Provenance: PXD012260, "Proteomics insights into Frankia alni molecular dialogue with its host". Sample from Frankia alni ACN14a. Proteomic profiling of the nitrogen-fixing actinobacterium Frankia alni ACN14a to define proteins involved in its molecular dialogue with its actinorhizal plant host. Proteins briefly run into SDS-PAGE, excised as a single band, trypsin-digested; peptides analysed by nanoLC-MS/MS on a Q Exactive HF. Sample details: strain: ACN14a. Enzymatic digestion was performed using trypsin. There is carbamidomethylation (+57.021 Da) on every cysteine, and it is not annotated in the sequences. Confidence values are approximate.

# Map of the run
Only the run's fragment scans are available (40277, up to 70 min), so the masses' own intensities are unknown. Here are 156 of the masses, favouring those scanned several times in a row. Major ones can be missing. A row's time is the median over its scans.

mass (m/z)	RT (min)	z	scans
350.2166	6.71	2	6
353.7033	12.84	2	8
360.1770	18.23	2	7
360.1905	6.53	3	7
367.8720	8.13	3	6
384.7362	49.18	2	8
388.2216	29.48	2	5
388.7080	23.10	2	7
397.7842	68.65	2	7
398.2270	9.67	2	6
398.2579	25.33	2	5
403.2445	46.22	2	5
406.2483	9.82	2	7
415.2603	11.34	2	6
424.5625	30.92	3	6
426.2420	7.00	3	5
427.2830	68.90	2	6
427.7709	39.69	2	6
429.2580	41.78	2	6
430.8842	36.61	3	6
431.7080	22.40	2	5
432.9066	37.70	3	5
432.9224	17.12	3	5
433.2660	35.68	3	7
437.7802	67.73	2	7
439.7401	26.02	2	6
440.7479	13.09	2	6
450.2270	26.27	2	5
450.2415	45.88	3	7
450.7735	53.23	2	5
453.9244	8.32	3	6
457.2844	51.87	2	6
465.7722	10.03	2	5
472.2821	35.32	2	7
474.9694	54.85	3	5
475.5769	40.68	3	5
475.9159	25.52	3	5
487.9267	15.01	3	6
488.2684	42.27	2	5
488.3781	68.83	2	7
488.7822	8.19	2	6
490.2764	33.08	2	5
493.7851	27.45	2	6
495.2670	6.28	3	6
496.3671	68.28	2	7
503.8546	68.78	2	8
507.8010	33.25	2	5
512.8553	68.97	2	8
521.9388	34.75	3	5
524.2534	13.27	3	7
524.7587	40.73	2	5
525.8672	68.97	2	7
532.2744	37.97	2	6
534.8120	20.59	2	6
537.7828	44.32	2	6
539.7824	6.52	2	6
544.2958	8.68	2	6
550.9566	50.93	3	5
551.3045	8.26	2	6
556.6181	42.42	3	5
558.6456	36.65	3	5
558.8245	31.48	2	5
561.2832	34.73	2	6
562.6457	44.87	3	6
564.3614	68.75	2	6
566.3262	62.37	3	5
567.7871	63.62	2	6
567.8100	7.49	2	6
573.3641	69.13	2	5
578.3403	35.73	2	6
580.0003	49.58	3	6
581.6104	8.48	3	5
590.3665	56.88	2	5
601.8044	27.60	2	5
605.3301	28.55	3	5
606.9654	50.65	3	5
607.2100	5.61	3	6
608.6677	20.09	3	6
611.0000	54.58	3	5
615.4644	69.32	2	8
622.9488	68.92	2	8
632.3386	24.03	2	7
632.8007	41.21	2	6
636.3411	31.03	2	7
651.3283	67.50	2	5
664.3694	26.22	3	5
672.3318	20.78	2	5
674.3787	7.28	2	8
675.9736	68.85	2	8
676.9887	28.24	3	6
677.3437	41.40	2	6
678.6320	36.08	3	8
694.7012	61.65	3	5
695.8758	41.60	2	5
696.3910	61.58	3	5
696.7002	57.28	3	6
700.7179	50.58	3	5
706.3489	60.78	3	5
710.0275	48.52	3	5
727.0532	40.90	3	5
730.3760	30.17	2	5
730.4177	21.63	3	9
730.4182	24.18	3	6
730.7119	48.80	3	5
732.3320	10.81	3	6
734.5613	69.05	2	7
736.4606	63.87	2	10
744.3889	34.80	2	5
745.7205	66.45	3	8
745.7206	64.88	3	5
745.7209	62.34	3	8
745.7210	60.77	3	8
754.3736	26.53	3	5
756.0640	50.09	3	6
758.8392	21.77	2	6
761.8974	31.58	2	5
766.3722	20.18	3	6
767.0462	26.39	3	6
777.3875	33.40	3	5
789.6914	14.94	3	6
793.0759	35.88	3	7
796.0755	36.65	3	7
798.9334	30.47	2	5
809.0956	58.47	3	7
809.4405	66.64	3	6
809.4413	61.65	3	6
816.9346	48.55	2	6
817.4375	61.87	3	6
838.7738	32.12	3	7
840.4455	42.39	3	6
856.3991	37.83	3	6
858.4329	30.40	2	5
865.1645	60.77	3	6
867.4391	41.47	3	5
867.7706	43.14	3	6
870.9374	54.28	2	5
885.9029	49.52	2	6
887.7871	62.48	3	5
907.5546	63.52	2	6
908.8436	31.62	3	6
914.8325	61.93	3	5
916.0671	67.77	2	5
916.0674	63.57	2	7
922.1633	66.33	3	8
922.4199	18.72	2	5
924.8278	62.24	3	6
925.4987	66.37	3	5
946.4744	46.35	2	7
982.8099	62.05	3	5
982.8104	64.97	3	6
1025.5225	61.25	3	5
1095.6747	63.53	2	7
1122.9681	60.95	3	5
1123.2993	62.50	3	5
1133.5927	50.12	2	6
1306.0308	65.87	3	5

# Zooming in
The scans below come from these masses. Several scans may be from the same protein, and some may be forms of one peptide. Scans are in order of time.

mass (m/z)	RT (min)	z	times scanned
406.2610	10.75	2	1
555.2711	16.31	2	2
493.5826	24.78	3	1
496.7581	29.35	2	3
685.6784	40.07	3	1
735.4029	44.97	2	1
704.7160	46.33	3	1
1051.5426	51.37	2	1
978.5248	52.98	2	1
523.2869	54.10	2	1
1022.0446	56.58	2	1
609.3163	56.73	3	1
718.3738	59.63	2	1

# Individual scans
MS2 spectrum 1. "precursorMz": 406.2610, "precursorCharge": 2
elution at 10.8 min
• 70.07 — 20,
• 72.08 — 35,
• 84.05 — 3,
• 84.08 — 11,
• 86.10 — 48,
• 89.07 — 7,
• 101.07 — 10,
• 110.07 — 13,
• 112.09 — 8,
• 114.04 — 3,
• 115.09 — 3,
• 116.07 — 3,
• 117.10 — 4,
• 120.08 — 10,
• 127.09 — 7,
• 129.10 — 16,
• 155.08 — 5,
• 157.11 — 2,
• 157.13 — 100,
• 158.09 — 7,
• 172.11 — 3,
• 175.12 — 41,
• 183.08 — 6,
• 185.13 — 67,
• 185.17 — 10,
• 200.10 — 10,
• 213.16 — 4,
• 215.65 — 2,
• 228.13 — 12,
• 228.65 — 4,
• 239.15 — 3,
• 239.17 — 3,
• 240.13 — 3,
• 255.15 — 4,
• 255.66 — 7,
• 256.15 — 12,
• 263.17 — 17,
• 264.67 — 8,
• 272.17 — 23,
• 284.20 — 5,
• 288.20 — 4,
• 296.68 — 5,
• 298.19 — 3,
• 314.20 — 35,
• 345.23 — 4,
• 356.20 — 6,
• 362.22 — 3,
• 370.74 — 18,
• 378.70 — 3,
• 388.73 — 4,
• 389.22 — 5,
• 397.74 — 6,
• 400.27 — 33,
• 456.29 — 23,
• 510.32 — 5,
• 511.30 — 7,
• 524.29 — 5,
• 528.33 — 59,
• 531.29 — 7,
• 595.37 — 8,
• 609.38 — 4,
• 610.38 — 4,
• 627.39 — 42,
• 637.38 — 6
Proposed peptide: ALVQKPR
Confidence in the match: near certain, 99%
Runners-up: none
Ion assignments:
* 157.13 = a2
* 185.13 = b2
* 528.33 = y4
* 86.10 = immonium L/I
* 627.39 = y5
* 175.12 = y1
* 314.20 = y5 2+
* 72.08 = immonium V
* 400.27 = y3
* 272.17 = y2
* 70.07 = immonium P
* 370.74 = y6 2+
* 228.13 = internal VQ
* 256.15 = y4-NH3 2+
* 84.08 = immonium K-NH3
* 185.17 = internal LV-CO
* 101.07 = immonium Q
* 112.09 = immonium R-NH3
* 264.67 = y4 2+
* 158.09 = y1-NH3
* 511.30 = y4-NH3
* 510.32 = y4-H2O
* 284.20 = b3
* 213.16 = internal LV
* 255.15 = y2-NH3
* 84.05 = immonium Q-NH3
* 157.11 = y1-H2O
Likely interfering peptide: AQRPALR [z=2] - b2 200.10, y2 288.20, b3 356.20, y4 456.29, b5 524.29, b6 637.38

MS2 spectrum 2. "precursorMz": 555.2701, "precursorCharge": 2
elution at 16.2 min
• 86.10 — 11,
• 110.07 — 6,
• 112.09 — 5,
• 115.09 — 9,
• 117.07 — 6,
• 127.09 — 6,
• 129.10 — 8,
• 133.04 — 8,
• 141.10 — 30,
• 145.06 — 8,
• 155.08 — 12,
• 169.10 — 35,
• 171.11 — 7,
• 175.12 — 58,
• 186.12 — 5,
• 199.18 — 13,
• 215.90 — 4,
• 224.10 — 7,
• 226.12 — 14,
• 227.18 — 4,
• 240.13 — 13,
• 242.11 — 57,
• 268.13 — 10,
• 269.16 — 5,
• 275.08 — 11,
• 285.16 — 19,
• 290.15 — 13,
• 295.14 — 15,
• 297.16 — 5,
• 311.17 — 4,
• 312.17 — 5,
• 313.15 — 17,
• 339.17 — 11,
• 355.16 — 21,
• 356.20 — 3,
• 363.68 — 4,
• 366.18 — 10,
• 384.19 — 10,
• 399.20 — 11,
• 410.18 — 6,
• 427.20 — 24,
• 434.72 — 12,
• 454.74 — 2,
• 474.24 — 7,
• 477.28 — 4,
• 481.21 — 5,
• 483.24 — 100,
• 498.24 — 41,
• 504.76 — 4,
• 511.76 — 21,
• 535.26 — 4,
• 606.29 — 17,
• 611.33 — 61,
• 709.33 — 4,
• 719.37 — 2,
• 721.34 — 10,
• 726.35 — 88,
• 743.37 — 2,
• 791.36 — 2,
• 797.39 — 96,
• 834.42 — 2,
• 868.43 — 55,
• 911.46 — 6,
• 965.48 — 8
Proposed peptide: SGPAADLAHDR
Confidence in the match: near certain, 99%
Runners-up: none
Ion assignments:
* 483.24 = y9 2+
* 797.39 = y7
* 726.35 = y6
* 611.33 = y5
* 175.12 = y1
* 242.11 = b3
* 868.43 = y8
* 498.24 = y4
* 169.10 = internal PA
* 141.10 = internal PA-CO
* 427.20 = y3
* 355.16 = internal PAAD
* 511.76 = y10 2+
* 285.16 = a4
* 313.15 = b4
* 295.14 = b4-H2O
* 226.12 = internal GPA
* 240.13 = internal PAA
* 290.15 = y2
* 155.08 = internal GP
* 434.72 = y8 2+
* 86.10 = immonium L/I
* 399.20 = y7 2+
* 366.18 = b5-H2O
* 384.19 = b5
* 145.06 = b2
* 965.48 = y9
* 224.10 = b3-H2O
* 474.24 = y9-H2O 2+
* 110.07 = immonium H
* 127.09 = internal GP-CO
* 117.07 = a2
* 410.18 = y3-NH3
* 297.16 = internal GPAA
* 481.21 = b6-H2O
* 112.09 = immonium R-NH3
* 363.68 = y6 2+
* 709.33 = y6-NH3

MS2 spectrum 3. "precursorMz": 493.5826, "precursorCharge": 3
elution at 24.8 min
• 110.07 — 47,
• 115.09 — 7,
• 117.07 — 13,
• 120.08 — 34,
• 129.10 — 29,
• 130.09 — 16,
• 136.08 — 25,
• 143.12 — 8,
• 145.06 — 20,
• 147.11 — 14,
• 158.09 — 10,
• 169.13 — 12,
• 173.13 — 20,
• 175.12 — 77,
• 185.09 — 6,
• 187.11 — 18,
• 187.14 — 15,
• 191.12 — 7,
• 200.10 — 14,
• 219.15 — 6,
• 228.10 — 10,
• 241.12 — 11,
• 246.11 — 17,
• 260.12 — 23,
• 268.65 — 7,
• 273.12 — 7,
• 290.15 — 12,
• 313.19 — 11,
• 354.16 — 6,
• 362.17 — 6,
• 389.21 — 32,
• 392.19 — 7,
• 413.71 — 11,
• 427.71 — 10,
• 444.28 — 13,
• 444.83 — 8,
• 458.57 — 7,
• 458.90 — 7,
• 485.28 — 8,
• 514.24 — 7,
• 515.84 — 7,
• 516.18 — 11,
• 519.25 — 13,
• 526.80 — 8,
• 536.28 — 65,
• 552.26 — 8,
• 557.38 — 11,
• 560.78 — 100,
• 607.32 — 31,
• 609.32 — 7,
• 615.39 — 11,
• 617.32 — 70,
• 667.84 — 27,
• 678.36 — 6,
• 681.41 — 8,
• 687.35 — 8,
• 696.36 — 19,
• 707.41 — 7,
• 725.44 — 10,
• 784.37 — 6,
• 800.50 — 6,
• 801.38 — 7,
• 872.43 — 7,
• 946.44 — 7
Proposed peptide: SGTIGRDNAAFVDR
Confidence in the match: near certain, 99%
Runners-up: none
Ion assignments:
* 560.78 = y10 2+
* 175.12 = y1
* 617.32 = y11 2+
* 536.28 = y4
* 120.08 = immonium F
* 389.21 = y3
* 607.32 = y5
* 667.84 = y12 2+
* 145.06 = b2
* 696.36 = y13 2+
* 246.11 = b3
* 117.07 = a2
* 519.25 = y4-NH3
* 290.15 = y2
* 158.09 = y1-NH3
* 427.71 = b9-H2O 2+
* 228.10 = b3-H2O
* 552.26 = y10-NH3 2+
* 687.35 = b7
* 392.19 = b8-H2O 2+
* 273.12 = y2-NH3
* 801.38 = b8
* 872.43 = b9
* 268.65 = y4 2+
* 784.37 = b8-NH3
* 678.36 = y6

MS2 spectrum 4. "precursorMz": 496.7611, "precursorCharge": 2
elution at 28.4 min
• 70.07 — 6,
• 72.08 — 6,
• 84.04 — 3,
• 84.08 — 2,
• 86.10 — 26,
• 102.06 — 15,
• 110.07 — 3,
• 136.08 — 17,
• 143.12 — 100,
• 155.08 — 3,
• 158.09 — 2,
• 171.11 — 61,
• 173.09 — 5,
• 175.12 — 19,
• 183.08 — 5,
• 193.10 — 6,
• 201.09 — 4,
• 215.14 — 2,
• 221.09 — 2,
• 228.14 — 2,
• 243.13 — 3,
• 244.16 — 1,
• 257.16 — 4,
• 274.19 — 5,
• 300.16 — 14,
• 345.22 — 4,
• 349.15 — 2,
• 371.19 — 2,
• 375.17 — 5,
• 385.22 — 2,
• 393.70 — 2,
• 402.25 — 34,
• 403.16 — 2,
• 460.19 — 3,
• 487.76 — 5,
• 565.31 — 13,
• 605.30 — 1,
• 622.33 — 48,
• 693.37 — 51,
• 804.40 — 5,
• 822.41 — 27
Proposed peptide: GLEAGYGAVR
Confidence in the match: near certain, 99%
Runners-up: none
Ion assignments:
* 143.12 = a2
* 171.11 = b2
* 693.37 = y7
* 622.33 = y6
* 402.25 = y4
* 822.41 = y8
* 86.10 = immonium L/I
* 175.12 = y1
* 136.08 = immonium Y
* 102.06 = immonium E
* 300.16 = b3
* 565.31 = y5
* 72.08 = immonium V
* 193.10 = internal GY-CO
* 274.19 = y2
* 487.76 = precursor-H2O 2+
* 804.40 = y8-H2O
* 183.08 = internal EA-H2O
* 173.09 = internal EA-CO
* 201.09 = internal EA
* 345.22 = y3
* 257.16 = y2-NH3
* 84.04 = immonium E-H2O
* 243.13 = internal LE
* 215.14 = internal LE-CO
* 385.22 = y4-NH3
* 228.14 = internal GAV
* 349.15 = internal AGYG
* 158.09 = y1-NH3
* 371.19 = b4
* 221.09 = internal GY
* 605.30 = y6-NH3

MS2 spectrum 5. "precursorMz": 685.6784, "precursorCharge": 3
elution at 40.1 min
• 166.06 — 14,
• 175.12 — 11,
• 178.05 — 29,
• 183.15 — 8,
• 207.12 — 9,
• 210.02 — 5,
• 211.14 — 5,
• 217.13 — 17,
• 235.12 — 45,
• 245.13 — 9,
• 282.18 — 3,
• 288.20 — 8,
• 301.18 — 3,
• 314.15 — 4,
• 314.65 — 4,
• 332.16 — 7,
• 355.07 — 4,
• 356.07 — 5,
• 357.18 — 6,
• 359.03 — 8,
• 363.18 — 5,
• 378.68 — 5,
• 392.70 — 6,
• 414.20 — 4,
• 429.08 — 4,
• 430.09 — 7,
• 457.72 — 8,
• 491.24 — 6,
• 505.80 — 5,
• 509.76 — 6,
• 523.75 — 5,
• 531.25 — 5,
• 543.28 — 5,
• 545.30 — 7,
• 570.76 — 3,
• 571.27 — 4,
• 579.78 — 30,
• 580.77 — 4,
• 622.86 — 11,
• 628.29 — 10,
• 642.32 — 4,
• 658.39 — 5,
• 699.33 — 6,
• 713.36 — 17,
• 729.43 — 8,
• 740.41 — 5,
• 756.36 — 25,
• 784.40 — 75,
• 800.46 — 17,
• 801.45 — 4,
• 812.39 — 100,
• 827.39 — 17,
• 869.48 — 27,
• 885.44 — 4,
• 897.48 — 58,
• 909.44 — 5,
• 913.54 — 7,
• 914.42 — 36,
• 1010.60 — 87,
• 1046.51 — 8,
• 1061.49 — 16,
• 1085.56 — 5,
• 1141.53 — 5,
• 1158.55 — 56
Proposed peptide: DGRAEIAAIPFSAGAHQGMR
Confidence in the match: near certain, 99%
Runners-up: none
Ion assignments:
* 784.40 = b8
* 897.48 = b9
* 1158.55 = y11
* 914.42 = y9
* 579.78 = y11 2+
* 869.48 = a9
* 756.36 = y7
* 827.39 = y8
* 217.13 = internal PF-CO
* 713.36 = b7
* 1061.49 = y10
* 175.12 = y1
* 628.29 = y5
* 245.13 = internal PF
* 183.15 = internal IP-CO
* 457.72 = y9 2+
* 332.16 = internal PFS
* 491.24 = y4
* 357.18 = b7 2+
* 392.70 = b8 2+
* 699.33 = y6
* 211.14 = internal IP
* 531.25 = y10 2+
* 1141.53 = y11-NH3
* 363.18 = y3
* 378.68 = y7 2+
* 314.65 = y5 2+
* 642.32 = b6
* 571.27 = y11-NH3 2+
* 414.20 = y8 2+

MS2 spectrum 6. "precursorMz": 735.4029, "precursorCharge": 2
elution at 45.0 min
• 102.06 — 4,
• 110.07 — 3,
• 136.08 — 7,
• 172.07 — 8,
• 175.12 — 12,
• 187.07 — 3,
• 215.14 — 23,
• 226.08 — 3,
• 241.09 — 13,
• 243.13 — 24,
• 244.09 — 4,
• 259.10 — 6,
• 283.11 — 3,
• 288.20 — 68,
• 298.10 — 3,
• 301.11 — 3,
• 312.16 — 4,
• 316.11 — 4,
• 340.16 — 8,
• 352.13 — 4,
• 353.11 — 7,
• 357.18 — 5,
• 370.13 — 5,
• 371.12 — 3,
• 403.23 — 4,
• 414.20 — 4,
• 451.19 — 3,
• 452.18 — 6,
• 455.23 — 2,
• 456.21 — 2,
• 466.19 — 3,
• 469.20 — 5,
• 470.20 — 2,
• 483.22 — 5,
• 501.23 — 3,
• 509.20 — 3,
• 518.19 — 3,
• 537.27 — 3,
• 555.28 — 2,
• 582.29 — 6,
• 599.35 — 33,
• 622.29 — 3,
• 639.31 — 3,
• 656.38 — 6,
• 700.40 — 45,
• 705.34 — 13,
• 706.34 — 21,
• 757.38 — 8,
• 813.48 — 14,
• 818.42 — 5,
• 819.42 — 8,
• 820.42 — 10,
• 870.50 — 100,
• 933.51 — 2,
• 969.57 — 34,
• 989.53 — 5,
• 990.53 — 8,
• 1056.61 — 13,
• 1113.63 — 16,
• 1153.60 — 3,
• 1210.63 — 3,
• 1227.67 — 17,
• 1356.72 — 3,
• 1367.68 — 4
Proposed peptide: IENGSVGITPVDLR
Confidence in the match: near certain, 99%
Runners-up: none
Ion assignments:
* 870.50 = y8
* 288.20 = y2
* 700.40 = y6
* 969.57 = y9
* 599.35 = y5
* 243.13 = b2
* 215.14 = a2
* 1227.67 = y12
* 1113.63 = y11
* 813.48 = y7
* 241.09 = internal NGS-H2O
* 1056.61 = y10
* 175.12 = y1
* 172.07 = internal NG
* 582.29 = b6-H2O
* 259.10 = internal NGS
* 483.22 = b5-H2O
* 357.18 = b3
* 244.09 = internal EN
* 403.23 = y3
* 414.20 = b4
* 312.16 = internal PVD
* 102.06 = immonium E
* 283.11 = internal ENG-H2O
* 301.11 = internal ENG
* 226.08 = internal EN-H2O
* 639.31 = b7-H2O
* 501.23 = b5
* 1356.72 = y13

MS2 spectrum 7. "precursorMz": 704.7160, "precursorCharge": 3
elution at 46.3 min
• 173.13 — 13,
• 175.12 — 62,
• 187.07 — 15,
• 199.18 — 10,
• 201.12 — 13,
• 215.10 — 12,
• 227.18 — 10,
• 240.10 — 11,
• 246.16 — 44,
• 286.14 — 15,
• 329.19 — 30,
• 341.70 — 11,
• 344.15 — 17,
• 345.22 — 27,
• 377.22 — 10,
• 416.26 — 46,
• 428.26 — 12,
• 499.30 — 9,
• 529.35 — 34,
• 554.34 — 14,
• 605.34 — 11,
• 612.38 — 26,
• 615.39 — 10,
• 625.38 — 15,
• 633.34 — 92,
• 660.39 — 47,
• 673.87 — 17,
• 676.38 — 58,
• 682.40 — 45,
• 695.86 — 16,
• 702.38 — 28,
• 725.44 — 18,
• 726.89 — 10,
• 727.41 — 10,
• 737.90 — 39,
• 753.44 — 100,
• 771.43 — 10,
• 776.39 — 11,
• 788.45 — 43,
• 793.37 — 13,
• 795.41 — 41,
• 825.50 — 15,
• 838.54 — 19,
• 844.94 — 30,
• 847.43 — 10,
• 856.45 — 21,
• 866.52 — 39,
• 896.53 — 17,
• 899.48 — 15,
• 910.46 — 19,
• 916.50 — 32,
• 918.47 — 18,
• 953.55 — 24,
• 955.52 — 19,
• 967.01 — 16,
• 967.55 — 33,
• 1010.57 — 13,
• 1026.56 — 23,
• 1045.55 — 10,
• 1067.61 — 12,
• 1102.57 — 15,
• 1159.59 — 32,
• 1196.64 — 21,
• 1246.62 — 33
Proposed peptide: RLNVAAGALSGGEQQMLAVAR
Confidence in the match: near certain, 99%
Runners-up: none
Ion assignments:
* 753.44 = b8
* 175.12 = y1
* 660.39 = y6
* 416.26 = y4
* 682.40 = b7
* 246.16 = y2
* 788.45 = y7
* 866.52 = b9
* 529.35 = y5
* 1246.62 = y12
* 1159.59 = y11
* 916.50 = y8
* 345.22 = y3
* 953.55 = b10
* 856.45 = y18-NH3 2+
* 1196.64 = b13
* 725.44 = a8
* 625.38 = b6
* 1102.57 = y10
* 187.07 = internal GE
* 899.48 = y8-NH3
* 554.34 = b5
* 173.13 = internal LS-CO
* 201.12 = internal LS
* 1010.57 = b11
* 1067.61 = b12
* 341.70 = b7 2+
* 1045.55 = y9
* 726.89 = b15 2+
* 377.22 = b8 2+
* 771.43 = y7-NH3

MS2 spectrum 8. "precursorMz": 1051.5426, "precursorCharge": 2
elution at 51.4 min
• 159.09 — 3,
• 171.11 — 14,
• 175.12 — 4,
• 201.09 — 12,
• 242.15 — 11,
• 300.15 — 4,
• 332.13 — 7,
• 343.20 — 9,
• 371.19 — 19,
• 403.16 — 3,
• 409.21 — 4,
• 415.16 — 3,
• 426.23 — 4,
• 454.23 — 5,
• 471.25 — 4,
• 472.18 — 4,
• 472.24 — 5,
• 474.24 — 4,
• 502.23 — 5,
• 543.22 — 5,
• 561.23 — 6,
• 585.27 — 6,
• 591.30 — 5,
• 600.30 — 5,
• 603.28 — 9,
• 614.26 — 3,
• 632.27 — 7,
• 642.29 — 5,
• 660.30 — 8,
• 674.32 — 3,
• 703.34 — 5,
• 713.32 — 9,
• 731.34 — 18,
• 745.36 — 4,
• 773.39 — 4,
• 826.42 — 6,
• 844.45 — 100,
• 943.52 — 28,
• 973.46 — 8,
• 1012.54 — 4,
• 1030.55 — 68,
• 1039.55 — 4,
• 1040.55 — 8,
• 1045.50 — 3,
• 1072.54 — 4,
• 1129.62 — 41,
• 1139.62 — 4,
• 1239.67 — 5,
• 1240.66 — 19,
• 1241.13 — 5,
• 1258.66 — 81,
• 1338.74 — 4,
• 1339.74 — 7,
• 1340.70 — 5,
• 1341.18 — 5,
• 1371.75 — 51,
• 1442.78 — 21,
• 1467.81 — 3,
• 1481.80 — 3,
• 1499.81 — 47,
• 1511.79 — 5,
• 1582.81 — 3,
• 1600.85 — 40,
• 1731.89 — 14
Proposed peptide: AVAEMTGAIEVSVPRPVSSTT
Confidence in the match: near certain, 99%
Runners-up: none
Ion assignments:
* 844.45 = y8
* 1258.66 = y12
* 1030.55 = y10
* 1371.75 = y13
* 1499.81 = y15
* 1129.62 = y11
* 1600.85 = y16
* 943.52 = y9
* 1442.78 = y14
* 1240.66 = y12-H2O
* 371.19 = b4
* 731.34 = b8
* 1731.89 = y17
* 171.11 = b2
* 201.09 = internal AE
* 242.15 = b3
* 713.32 = b8-H2O
* 343.20 = a4
* 603.28 = b6
* 973.46 = b10
* 660.30 = b7
* 332.13 = internal AEM
* 585.27 = b6-H2O
* 826.42 = b9-H2O
* 502.23 = b5
* 1511.79 = b15
* 472.24 = internal PVSST
* 703.34 = a8
* 591.30 = y6
* 642.29 = b7-H2O
* 300.15 = internal VAE
* 474.24 = a5
* 1072.54 = b11
* 1012.54 = y10-H2O
* 1481.80 = y15-H2O

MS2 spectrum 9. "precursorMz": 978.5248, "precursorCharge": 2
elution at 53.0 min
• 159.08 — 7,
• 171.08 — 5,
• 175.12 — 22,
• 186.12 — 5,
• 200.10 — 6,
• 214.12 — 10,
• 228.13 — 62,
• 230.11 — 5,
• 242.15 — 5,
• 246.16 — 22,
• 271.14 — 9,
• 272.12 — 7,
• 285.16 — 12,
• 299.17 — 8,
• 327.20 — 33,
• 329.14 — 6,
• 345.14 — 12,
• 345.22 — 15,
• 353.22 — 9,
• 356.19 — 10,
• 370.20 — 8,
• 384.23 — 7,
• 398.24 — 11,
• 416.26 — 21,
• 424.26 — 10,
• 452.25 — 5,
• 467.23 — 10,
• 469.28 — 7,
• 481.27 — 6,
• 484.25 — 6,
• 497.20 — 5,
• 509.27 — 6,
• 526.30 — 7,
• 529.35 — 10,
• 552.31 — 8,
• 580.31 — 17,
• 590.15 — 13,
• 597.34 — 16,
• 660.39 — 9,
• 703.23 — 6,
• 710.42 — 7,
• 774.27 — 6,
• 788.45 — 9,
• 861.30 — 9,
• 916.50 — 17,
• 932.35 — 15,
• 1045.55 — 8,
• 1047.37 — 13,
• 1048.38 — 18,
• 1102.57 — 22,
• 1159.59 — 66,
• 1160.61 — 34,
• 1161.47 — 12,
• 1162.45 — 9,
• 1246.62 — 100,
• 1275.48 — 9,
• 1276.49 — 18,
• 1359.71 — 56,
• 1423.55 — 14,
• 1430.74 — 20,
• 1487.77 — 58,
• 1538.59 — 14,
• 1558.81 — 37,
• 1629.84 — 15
Relative to scan 7, this peptide measures about 156.09 Da lighter. The peaks in common include that scan's y5, y6, y7, y8, y9, y10, y11 and y12. Moved by the same mass: scan 7's b7 to 526.30 (b6 here), b8 to 597.34 (b7 here), b9 to 710.42 (b8 here).
Proposed peptide: LNVAAGALSGGEQQMLAVAR
Confidence in the match: near certain, 99%
Runners-up: none
Ion assignments:
* 1246.62 = y12
* 1159.59 = y11
* 228.13 = b2
* 1487.77 = y15
* 1359.71 = y13
* 1558.81 = y16
* 327.20 = b3
* 1102.57 = y10
* 246.16 = y2
* 175.12 = y1
* 416.26 = y4
* 1430.74 = y14
* 580.31 = b7-NH3
* 916.50 = y8
* 597.34 = b7
* 345.22 = y3
* 1629.84 = y17
* 285.16 = internal NVA
* 398.24 = b4
* 356.19 = internal NVAA
* 529.35 = y5
* 214.12 = internal NV
* 660.39 = y6
* 271.14 = internal AAGA
* 788.45 = y7
* 1045.55 = y9
* 299.17 = internal VAAG
* 526.30 = b6
* 469.28 = b5
* 710.42 = b8
* 200.10 = internal AAG
* 509.27 = b6-NH3
* 452.25 = b5-NH3
* 242.15 = internal VAA
* 186.12 = internal NV-CO

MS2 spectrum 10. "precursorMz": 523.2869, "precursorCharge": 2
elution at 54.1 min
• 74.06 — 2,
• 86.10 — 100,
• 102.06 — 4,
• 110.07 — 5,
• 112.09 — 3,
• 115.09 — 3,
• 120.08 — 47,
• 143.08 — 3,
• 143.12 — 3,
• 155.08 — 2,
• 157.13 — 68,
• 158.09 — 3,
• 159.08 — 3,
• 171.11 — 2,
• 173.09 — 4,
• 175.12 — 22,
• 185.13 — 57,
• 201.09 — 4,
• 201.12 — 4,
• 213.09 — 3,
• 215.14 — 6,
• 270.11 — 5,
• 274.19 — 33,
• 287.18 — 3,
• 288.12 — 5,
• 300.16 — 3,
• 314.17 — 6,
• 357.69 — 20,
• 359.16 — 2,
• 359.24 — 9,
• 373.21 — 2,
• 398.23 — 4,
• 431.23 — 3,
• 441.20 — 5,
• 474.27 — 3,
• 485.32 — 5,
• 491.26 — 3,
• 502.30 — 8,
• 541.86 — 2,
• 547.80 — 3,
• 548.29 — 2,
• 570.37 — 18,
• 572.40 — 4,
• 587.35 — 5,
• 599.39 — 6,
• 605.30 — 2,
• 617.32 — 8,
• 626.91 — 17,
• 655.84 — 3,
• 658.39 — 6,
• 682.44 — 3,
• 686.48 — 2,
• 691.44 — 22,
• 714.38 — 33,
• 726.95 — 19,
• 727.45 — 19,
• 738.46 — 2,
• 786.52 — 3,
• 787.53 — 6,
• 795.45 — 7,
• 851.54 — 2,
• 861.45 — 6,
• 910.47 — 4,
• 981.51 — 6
Proposed peptide: ALFPDLDVR
Confidence in the match: near certain, 99%
Runners-up: none
Ion assignments:
* 86.10 = immonium L/I
* 157.13 = a2
* 185.13 = b2
* 120.08 = immonium F
* 274.19 = y2
* 714.38 = y6
* 175.12 = y1
* 357.69 = y6 2+
* 502.30 = y4
* 617.32 = y5
* 861.45 = y7
* 441.20 = internal PDLD
* 213.09 = internal PD
* 431.23 = y7 2+
* 158.09 = y1-NH3
* 112.09 = immonium R-NH3

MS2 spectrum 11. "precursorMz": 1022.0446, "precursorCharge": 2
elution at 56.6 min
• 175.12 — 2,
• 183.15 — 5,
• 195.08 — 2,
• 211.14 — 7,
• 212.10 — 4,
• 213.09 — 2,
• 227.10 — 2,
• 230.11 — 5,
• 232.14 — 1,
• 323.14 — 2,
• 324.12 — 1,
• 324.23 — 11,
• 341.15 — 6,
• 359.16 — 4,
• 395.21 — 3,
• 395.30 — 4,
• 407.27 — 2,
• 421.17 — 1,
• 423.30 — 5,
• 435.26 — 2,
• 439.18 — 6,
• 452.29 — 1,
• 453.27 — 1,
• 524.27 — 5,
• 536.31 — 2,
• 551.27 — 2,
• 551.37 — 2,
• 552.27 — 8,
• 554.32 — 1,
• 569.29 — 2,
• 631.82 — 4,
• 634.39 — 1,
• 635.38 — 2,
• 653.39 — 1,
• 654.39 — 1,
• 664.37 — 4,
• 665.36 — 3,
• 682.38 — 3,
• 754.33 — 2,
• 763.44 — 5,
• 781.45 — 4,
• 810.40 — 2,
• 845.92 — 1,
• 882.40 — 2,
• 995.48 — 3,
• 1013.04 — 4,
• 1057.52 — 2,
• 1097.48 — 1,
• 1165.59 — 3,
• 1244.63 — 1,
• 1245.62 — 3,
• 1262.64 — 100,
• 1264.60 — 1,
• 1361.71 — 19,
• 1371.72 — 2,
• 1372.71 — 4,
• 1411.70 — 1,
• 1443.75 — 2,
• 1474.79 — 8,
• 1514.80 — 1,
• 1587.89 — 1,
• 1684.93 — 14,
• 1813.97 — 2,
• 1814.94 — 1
Proposed peptide: QTEPLLVPGLLQTEEYGR
Confidence in the match: near certain, 99%
Runners-up: none
Ion assignments:
* 1262.64 = y11
* 1361.71 = y12
* 1684.93 = y15
* 324.23 = internal PLL
* 552.27 = b5-NH3
* 1474.79 = y13
* 211.14 = internal PL
* 341.15 = b3-H2O
* 439.18 = b4-NH3
* 423.30 = internal PLLV
* 763.44 = b7-H2O
* 183.15 = internal PL-CO
* 230.11 = b2
* 1013.04 = precursor-H2O 2+
* 212.10 = b2-H2O
* 664.37 = b6-H2O
* 359.16 = b3
* 781.45 = b7
* 631.82 = y11 2+
* 682.38 = b6
* 1165.59 = y10
* 995.48 = y8
* 665.36 = b6-NH3
* 1245.62 = y11-NH3
* 395.21 = y3
* 175.12 = y1
* 213.09 = b2-NH3
* 882.40 = y7
* 227.10 = internal EP
* 569.29 = b5
* 754.33 = y6
* 1813.97 = y16
* 1244.63 = y11-H2O
* 453.27 = internal EPLL
* 1587.89 = y14
* 232.14 = y2
* 654.39 = a6

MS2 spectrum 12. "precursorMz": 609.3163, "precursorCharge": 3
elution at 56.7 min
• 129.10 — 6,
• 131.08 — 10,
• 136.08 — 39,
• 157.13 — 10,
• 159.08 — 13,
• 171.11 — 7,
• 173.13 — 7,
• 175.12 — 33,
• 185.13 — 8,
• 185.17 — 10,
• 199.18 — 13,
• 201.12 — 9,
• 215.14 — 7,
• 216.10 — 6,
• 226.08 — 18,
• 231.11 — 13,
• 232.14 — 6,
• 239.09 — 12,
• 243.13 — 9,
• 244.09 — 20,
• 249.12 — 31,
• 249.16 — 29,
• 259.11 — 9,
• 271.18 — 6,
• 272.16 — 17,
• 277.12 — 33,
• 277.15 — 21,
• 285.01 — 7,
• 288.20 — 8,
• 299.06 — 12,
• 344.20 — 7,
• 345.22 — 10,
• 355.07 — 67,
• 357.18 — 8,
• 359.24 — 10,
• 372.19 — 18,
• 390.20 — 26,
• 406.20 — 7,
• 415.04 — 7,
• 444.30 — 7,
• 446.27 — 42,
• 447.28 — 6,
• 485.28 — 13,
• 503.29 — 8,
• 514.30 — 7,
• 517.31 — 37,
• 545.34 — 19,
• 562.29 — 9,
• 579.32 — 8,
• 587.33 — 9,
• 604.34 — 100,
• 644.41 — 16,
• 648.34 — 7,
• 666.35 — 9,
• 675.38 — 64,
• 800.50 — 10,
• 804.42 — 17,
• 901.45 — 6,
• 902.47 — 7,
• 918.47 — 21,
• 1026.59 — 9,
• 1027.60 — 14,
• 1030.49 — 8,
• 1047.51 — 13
Proposed peptide: EFLIYLENEASASAIR
Confidence in the match: near certain, 99%
Runners-up: none
Ion assignments:
* 604.34 = y6
* 675.38 = y7
* 446.27 = y4
* 136.08 = immonium Y
* 517.31 = y5
* 277.12 = b2
* 175.12 = y1
* 249.12 = a2
* 249.16 = internal IY-CO
* 390.20 = b3
* 918.47 = y9
* 277.15 = internal IY
* 244.09 = internal EN
* 372.19 = b3-H2O
* 226.08 = internal EN-H2O
* 804.42 = y8
* 485.28 = b4-H2O
* 1047.51 = y10
* 359.24 = y3
* 157.13 = internal AI-CO
* 259.11 = b2-H2O
* 243.13 = internal LE
* 666.35 = b5
* 1030.49 = y10-NH3
* 503.29 = b4
* 185.13 = internal AI
* 357.18 = internal LEN
* 288.20 = y2
* 648.34 = b5-H2O
* 406.20 = internal YLE
* 215.14 = internal LE-CO
* 271.18 = y2-NH3
* 216.10 = internal EN-CO
Likely interfering peptide: SALVAAGLDPEGVVTVIGR [z=3] - b2 159.08, y2 232.14, b3 272.16, y3 345.22, y5 545.34, y8 800.50, y10 1026.59

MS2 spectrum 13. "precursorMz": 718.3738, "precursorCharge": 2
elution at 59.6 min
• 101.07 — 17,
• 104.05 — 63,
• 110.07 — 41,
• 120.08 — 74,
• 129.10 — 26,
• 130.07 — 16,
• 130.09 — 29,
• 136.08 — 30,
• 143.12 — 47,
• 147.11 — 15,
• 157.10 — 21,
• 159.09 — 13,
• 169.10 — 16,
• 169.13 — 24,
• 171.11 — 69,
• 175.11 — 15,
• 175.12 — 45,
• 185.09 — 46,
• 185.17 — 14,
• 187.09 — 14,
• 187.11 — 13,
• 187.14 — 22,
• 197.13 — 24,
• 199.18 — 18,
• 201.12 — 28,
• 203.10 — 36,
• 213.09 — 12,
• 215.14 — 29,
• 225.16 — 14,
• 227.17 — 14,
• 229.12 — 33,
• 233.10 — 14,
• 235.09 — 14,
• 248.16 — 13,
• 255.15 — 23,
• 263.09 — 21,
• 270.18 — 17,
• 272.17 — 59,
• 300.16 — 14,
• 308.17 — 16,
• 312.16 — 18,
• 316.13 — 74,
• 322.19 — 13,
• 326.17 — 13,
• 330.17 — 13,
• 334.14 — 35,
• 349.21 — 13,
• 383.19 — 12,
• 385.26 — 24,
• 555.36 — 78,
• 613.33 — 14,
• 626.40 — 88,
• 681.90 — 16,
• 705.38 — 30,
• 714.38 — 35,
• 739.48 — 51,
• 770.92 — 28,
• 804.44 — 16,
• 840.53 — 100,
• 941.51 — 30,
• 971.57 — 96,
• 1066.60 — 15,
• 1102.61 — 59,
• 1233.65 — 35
Proposed peptide: TTMMMTLAGLLPR
Confidence in the match: near certain, 99%
Runners-up: none
Ion assignments:
* 840.53 = y8
* 971.57 = y9
* 626.40 = y6
* 555.36 = y5
* 316.13 = b3-H2O
* 171.11 = internal GL
* 104.05 = immonium M
* 272.17 = y2
* 1102.61 = y10
* 739.48 = y7
* 143.12 = internal GL-CO
* 185.09 = b2-H2O
* 175.12 = y1
* 203.10 = b2
* 334.14 = b3
* 1233.65 = y11
* 215.14 = internal TL
* 197.13 = internal TL-H2O
* 385.26 = y3
* 255.15 = y2-NH3
* 187.14 = internal TL-CO
* 263.09 = internal MM
* 199.18 = internal LL-CO
* 175.11 = a2
* 227.17 = internal LL
* 233.10 = internal TM
* 235.09 = internal MM-CO

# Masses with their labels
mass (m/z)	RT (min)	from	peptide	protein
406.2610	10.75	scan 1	ALVQKPR	ABC transport protein, ATP-binding component (Q0RJY6)
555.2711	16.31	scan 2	SGPAADLAHDR	ABC transport protein, ATP-binding component (Q0RJY6)
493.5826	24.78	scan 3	SGTIGRDNAAFVDR	DNA-binding protein (Q0REH5)
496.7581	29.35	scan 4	GLEAGYGAVR	ABC transport protein, ATP-binding component (Q0RJY6)
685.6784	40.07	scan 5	DGRAEIAAIPFSAGAHQGMR	DNA-binding protein (Q0REH5)
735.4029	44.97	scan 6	IENGSVGITPVDLR	DNA-binding protein (Q0REH5)
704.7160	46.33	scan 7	RLNVAAGALSGGEQQMLAVAR	ABC transport protein, ATP-binding component (Q0RJY6)
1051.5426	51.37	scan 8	AVAEMTGAIEVSVPRPVSSTT	DNA-binding protein (Q0REH5)
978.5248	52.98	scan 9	LNVAAGALSGGEQQMLAVAR	ABC transport protein, ATP-binding component (Q0RJY6)
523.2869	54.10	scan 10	ALFPDLDVR	ABC transport protein, ATP-binding component (Q0RJY6)
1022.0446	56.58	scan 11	QTEPLLVPGLLQTEEYGR	DNA-binding protein (Q0REH5)
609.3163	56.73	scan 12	EFLIYLENEASASAIR	DNA-binding protein (Q0REH5)
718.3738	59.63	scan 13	TTMMMTLAGLLPR	ABC transport protein, ATP-binding component (Q0RJY6)

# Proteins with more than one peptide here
- Scans 1, 2, 4, 7, 9, 10 and 13: 7 peptides of ABC transport protein, ATP-binding component (FRAAL3531, Q0RJY6). These scans cover residues 24-33, 59-71, 104-112, 139-166 and 228-238 of its 254 residues.
- Scans 3, 5, 6, 8, 11 and 12: 6 peptides of DNA-binding protein (FRAAL5502, Q0REH5). These scans cover residues 20-33, 72-105, 110-123, 175-194 and 256-276 of its 276 residues.